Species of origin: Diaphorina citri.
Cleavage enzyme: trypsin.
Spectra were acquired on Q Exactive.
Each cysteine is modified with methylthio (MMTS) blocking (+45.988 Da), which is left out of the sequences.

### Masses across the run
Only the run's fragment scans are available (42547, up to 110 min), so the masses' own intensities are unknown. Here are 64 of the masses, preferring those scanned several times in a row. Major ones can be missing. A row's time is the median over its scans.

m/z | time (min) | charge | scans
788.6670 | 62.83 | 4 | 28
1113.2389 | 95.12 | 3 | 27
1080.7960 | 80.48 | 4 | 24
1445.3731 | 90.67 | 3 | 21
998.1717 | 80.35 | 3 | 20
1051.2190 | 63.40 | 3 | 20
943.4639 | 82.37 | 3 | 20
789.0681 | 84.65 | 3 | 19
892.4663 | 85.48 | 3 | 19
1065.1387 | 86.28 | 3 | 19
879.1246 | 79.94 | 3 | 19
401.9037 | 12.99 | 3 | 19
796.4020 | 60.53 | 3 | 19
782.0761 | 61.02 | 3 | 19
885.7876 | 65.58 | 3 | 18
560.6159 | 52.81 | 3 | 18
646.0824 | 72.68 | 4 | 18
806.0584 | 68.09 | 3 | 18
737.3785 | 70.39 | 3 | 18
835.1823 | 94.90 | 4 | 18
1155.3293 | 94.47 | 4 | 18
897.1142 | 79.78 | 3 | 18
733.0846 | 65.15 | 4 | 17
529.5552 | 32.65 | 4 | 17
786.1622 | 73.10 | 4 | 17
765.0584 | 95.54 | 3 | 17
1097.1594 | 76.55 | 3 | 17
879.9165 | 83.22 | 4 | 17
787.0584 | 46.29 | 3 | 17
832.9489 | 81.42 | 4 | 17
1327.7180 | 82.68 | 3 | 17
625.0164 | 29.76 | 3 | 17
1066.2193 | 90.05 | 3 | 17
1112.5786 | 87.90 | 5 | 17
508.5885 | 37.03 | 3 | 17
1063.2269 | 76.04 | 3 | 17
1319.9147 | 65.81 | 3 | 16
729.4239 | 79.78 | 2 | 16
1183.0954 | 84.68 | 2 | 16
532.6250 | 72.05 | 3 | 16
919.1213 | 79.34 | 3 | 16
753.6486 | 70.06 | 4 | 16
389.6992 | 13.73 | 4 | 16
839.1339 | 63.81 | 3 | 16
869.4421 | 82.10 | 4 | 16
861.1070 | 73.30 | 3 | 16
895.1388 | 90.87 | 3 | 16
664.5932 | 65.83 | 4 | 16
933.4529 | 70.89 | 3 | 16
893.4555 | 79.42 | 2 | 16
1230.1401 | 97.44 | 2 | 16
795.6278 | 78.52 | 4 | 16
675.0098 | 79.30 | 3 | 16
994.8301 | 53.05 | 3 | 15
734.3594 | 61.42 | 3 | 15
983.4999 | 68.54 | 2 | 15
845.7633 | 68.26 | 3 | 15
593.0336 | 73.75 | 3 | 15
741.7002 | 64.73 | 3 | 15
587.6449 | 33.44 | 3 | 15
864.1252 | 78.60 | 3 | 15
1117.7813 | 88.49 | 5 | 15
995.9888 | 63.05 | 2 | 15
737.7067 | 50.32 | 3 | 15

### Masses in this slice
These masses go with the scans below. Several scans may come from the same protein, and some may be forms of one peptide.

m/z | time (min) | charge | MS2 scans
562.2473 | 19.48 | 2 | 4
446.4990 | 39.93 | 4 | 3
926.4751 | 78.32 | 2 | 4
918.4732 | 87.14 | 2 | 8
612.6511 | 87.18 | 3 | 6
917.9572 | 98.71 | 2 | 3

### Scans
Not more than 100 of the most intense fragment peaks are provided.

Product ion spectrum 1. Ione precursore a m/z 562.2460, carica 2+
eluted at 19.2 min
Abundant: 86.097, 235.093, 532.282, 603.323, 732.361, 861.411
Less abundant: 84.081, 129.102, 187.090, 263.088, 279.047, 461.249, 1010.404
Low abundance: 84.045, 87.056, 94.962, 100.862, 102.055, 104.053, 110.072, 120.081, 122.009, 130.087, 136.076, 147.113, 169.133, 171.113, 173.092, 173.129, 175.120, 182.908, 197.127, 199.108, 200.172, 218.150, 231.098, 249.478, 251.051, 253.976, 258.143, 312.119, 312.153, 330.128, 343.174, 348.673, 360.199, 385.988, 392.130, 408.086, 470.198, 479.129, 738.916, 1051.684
Best match: ICEEAATNAR
How sure: 0.99
Peak assignments: y1 = 175.120 | y3 = 360.199 | y4 = 461.249 | y5 = 532.282 | y6 = 603.323 | y7 = 732.361 | y8 = 861.411 | y9 = 1010.404 | b2 = 263.088 | b3 = 392.130 | y3-NH3 = 343.174 | a2 = 235.093 | internal-AT = 173.092 | internal-CE-CO = 251.051 | internal-CE = 279.047 | internal-EEA-H2O = 312.119 | internal-EEA = 330.128 | internal-CEE = 408.086 | internal-CEEA = 479.129 | Imm-E-H2O = 84.045 | Imm-L/I = 86.097 | Imm-N = 87.056 | Imm-E = 102.055

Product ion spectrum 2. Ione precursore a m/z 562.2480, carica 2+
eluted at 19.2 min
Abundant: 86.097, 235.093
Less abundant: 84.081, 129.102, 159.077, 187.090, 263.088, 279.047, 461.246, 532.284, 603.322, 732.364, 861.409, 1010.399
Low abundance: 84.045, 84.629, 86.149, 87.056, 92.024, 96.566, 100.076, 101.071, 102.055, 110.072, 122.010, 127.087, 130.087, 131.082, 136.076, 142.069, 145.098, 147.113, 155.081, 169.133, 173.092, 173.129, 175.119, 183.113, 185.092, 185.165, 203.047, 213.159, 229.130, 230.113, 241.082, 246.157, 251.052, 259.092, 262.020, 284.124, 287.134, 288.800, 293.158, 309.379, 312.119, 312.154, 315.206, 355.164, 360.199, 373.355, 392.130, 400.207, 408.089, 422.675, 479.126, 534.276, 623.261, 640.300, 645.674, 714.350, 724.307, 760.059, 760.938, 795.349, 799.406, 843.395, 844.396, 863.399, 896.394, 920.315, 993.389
Same precursor as scan 1 and at about the same time. Recurring here: that scan's y1, y3, y4, y5, y6, y7, y8 and y9.
Best match: ICEEAATNAR
How sure: 0.99
Peak assignments: y1 = 175.119 | y2 = 246.157 | y3 = 360.199 | y4 = 461.246 | y5 = 532.284 | y6 = 603.322 | y7 = 732.364 | y8 = 861.409 | y9 = 1010.399 | b2 = 263.088 | b3 = 392.130 | y2-NH3 = 229.130 | y6-H2O++ = 293.158 | y7-H2O = 714.350 | y8-H2O = 843.395 | a2 = 235.093 | internal-AT-CO = 145.098 | internal-AT-H2O = 155.081 | internal-AT = 173.092 | internal-EE-H2O = 241.082 | internal-CE-CO = 251.052 | internal-EE = 259.092 | internal-CE = 279.047 | internal-ATN = 287.134 | internal-CEE = 408.089 | internal-CEEA = 479.126 | Imm-E-H2O = 84.045 | Imm-L/I = 86.097 | Imm-N = 87.056 | Imm-E = 102.055

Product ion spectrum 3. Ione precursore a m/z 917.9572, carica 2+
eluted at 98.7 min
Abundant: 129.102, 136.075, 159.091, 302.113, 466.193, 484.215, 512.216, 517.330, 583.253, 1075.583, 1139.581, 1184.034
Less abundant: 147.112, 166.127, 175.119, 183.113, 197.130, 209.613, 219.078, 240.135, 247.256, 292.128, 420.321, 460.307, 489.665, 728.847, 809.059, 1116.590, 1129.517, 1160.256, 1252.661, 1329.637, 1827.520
Best match: [Gln->pyro-Glu]-QVDWALGEAM[Oxidation]AFGSLLK
How sure: 0.90
Peak assignments: y1 = 147.112 | y4 = 460.307 | y5 = 517.330 | y11 = 1139.581 | y12 = 1252.661 | b4 = 512.216 | b5 = 583.253 | y1-H2O = 129.102 | y11-CH4SO = 1075.583 | a2 = 183.113 | a4 = 484.215 | internal-AM[Oxidation] = 219.078 | internal-FGS = 292.128 | internal-DW = 302.113 | Imm-W = 159.091

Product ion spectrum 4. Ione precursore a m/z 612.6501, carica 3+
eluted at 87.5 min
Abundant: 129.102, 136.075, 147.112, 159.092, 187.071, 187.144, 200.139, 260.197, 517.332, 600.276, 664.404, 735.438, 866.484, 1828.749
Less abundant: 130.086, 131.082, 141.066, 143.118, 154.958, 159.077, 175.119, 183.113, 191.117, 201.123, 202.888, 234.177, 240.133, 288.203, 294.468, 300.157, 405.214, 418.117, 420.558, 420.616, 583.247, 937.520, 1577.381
Best match: QVDWALGEAMAFGSLLK
How sure: 0.99
Peak assignments: y1 = 147.112 | y2 = 260.197 | y3++ = 187.144 | y5 = 517.332 | y6 = 664.404 | y7 = 735.438 | y8 = 866.484 | y9 = 937.520 | b5 = 600.276 | y1-H2O = 129.102 | y1-NH3 = 130.086 | b5-NH3 = 583.247 | a2 = 200.139 | internal-GE-CO = 159.077 | internal-SL-H2O = 183.113 | internal-GE = 187.071 | internal-SL = 201.123 | internal-LGE = 300.157 | internal-FGSL = 405.214 | Imm-W = 159.092

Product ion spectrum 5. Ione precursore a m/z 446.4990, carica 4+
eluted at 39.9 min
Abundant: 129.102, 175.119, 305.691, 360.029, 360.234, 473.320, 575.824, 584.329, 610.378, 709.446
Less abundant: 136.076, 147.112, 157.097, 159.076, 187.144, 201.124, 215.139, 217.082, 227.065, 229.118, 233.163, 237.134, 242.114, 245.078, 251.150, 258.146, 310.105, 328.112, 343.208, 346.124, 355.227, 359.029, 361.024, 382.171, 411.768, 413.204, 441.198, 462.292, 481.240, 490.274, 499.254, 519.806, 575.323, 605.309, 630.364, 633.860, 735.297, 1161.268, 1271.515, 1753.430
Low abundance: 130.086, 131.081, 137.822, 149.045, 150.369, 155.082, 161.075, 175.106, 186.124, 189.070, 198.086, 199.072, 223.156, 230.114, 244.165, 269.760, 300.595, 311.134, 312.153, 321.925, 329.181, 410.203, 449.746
Best match: ASTTGVVEDTLVHIGKR
How sure: 0.99
Peak assignments: y1 = 175.119 | y3 = 360.234 | y4 = 473.320 | y5 = 610.378 | y5++ = 305.691 | y6 = 709.446 | y6++ = 355.227 | y7++ = 411.768 | y8++ = 462.292 | y9++ = 519.806 | y10++ = 584.329 | y11++ = 633.860 | b2 = 159.076 | y3-NH3 = 343.208 | y10-H2O++ = 575.323 | b3-H2O = 242.114 | b6-H2O = 499.254 | a2 = 131.081 | internal-GV-CO = 129.102 | internal-GV = 157.097 | internal-GK = 186.124 | internal-TL-CO = 187.144 | internal-DT-H2O = 199.072 | internal-VE-CO = 201.124 | internal-TL = 215.139 | internal-DT = 217.082 | internal-HI-CO = 223.156 | internal-ED-H2O = 227.065 | internal-VE = 229.118 | internal-VH = 237.134 | internal-ED = 245.078 | internal-HI = 251.150 | internal-TGV = 258.146 | internal-EDT-H2O = 328.112 | internal-EDT = 346.124

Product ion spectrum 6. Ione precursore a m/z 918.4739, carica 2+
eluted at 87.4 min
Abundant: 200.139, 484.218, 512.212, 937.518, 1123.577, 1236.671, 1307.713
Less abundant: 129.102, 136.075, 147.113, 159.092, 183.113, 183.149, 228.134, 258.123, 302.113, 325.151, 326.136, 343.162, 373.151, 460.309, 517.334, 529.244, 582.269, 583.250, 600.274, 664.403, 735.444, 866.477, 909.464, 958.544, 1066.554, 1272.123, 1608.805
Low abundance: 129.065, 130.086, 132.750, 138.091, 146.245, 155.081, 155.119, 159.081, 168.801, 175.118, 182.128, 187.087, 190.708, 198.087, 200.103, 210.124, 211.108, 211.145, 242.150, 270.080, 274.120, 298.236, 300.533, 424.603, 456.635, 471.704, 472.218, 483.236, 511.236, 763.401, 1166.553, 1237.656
Same neutral mass as scan 4, at another charge and at about the same time. Recurring here: that scan's b5, y1, y5, y6, y7, y8 and y9.
Best match: QVDWALGEAMAFGSLLK
How sure: 0.99
Peak assignments: y1 = 147.113 | y4 = 460.309 | y5 = 517.334 | y6 = 664.403 | y7 = 735.444 | y8 = 866.477 | y9 = 937.518 | y10 = 1066.554 | y11 = 1123.577 | y12 = 1236.671 | y13 = 1307.713 | y15 = 1608.805 | b2 = 228.134 | b3 = 343.162 | b4 = 529.244 | b5 = 600.274 | y1-H2O = 129.102 | y1-NH3 = 130.086 | b2-H2O = 210.124 | b2-NH3 = 211.108 | b3-H2O = 325.151 | b3-NH3 = 326.136 | b4-H2O = 511.236 | b4-NH3 = 512.212 | b5-H2O = 582.269 | b5-NH3 = 583.250 | a2 = 200.139 | parent-H2O++ = 909.464 | internal-ALG = 242.150 | internal-WA = 258.123 | internal-AMA = 274.120 | internal-DW = 302.113 | internal-DWA = 373.151 | internal-VDWA = 472.218 | Imm-W = 159.092

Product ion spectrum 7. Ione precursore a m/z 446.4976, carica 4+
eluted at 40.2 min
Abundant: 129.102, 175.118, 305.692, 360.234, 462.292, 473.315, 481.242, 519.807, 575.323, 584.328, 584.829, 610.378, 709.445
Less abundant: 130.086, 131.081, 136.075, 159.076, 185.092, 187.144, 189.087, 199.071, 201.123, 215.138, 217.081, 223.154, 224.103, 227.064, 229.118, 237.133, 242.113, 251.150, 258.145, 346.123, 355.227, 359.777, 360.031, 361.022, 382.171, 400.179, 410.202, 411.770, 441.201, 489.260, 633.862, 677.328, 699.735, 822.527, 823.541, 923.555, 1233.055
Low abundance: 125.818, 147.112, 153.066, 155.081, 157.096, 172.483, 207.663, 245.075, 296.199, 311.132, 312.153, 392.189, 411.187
The same precursor as scan 5 and at about the same time. Recurring here: that scan's y5++, y6, y6++, y7++, y8++, y9++, y10++ and y11++.
Best match: ASTTGVVEDTLVHIGKR
How sure: 0.99
Peak assignments: y1 = 175.118 | y3 = 360.234 | y4 = 473.315 | y5 = 610.378 | y5++ = 305.692 | y6 = 709.445 | y6++ = 355.227 | y7 = 822.527 | y7++ = 411.770 | y8++ = 462.292 | y9++ = 519.807 | y10++ = 584.328 | y11++ = 633.862 | b2 = 159.076 | y10-H2O++ = 575.323 | b3-H2O = 242.113 | b5-H2O = 400.179 | a2 = 131.081 | internal-GV-CO = 129.102 | internal-GV = 157.096 | internal-TL-CO = 187.144 | internal-ST = 189.087 | internal-DT-H2O = 199.071 | internal-VE-CO = 201.123 | internal-TL = 215.138 | internal-DT = 217.081 | internal-HI-CO = 223.154 | internal-ED-H2O = 227.064 | internal-VE = 229.118 | internal-VH = 237.133 | internal-ED = 245.075 | internal-HI = 251.150 | internal-TGV = 258.145 | internal-EDT = 346.123 | y10++ isotope = 584.829

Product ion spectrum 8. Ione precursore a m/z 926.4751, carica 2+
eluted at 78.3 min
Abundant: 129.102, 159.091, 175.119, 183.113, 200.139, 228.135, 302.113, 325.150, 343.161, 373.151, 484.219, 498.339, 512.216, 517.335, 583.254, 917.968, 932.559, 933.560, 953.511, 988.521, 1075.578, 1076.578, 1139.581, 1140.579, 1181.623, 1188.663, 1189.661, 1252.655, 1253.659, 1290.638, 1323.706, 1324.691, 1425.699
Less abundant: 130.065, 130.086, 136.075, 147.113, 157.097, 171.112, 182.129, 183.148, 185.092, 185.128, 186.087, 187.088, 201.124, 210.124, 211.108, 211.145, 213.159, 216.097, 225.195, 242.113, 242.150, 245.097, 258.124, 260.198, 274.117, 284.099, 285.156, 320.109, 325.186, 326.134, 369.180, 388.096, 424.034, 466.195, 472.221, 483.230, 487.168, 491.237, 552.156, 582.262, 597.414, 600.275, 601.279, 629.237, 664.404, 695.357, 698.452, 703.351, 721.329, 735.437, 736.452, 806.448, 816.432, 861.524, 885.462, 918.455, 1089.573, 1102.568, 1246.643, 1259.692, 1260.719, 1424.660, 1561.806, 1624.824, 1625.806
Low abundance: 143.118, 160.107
Compared with scan 6, this peptide measures about 16.00 Da heavier. Recurring here: that scan's b2, b3, b5, y1, y5, y6 and y7. Shifted by that mass: scan 6's y9 to 953.511, y11 to 1139.581, y12 to 1252.655, y13 to 1323.706, y15 to 1624.824.
Best match: QVDWALGEAM[Oxidation]AFGSLLK
How sure: 0.90
Peak assignments: y1 = 147.113 | y2 = 260.198 | y5 = 517.335 | y6 = 664.404 | y7 = 735.437 | y9 = 953.511 | y11 = 1139.581 | y12 = 1252.655 | y13 = 1323.706 | y15 = 1624.824 | b2 = 228.135 | b3 = 343.161 | b5 = 600.275 | y1-H2O = 129.102 | y1-NH3 = 130.086 | y11-CH4SO = 1075.578 | y12-CH4SO = 1188.663 | b2-H2O = 210.124 | b2-NH3 = 211.108 | b3-H2O = 325.150 | b3-NH3 = 326.134 | b4-NH3 = 512.216 | b5-H2O = 582.262 | b5-NH3 = 583.254 | b6-H2O = 695.357 | a2 = 200.139 | parent-NH3++ = 917.968 | internal-ALG = 242.150 | internal-DWA = 373.151 | internal-VDWA = 472.221 | Imm-W = 159.091 | y11-CH4SO isotope = 1076.578 | y11 isotope = 1140.579 | y12-CH4SO isotope = 1189.661 | y12 isotope = 1253.659

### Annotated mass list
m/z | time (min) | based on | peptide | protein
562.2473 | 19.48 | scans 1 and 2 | ICEEAATNAR | 2-oxoglutarate dehydrogenase, mitochondrial-like (A0A1S4EN41)
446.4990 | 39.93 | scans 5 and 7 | ASTTGVVEDTLVHIGKR | 2-oxoglutarate dehydrogenase, mitochondrial-like (A0A1S4EN41)
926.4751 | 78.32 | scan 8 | QVDWALGEAM[Oxidation]AFGSLLK | 2-oxoglutarate dehydrogenase, mitochondrial-like (A0A1S4EN41)
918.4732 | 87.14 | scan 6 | QVDWALGEAMAFGSLLK | 2-oxoglutarate dehydrogenase, mitochondrial-like (A0A1S4EN41)
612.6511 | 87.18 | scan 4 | QVDWALGEAMAFGSLLK | 2-oxoglutarate dehydrogenase, mitochondrial-like (A0A1S4EN41)
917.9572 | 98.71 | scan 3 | [Gln->pyro-Glu]-QVDWALGEAM[Oxidation]AFGSLLK | 2-oxoglutarate dehydrogenase, mitochondrial-like (A0A1S4EN41)

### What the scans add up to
- Scans 1, 2, 3, 4, 5, 6, 7 and 8: 3 peptides of 2-oxoglutarate dehydrogenase, mitochondrial-like (LOC103519217, A0A1S4EN41). These scans cover residues 82-91, 118-134 and 166-182 of its 336 residues.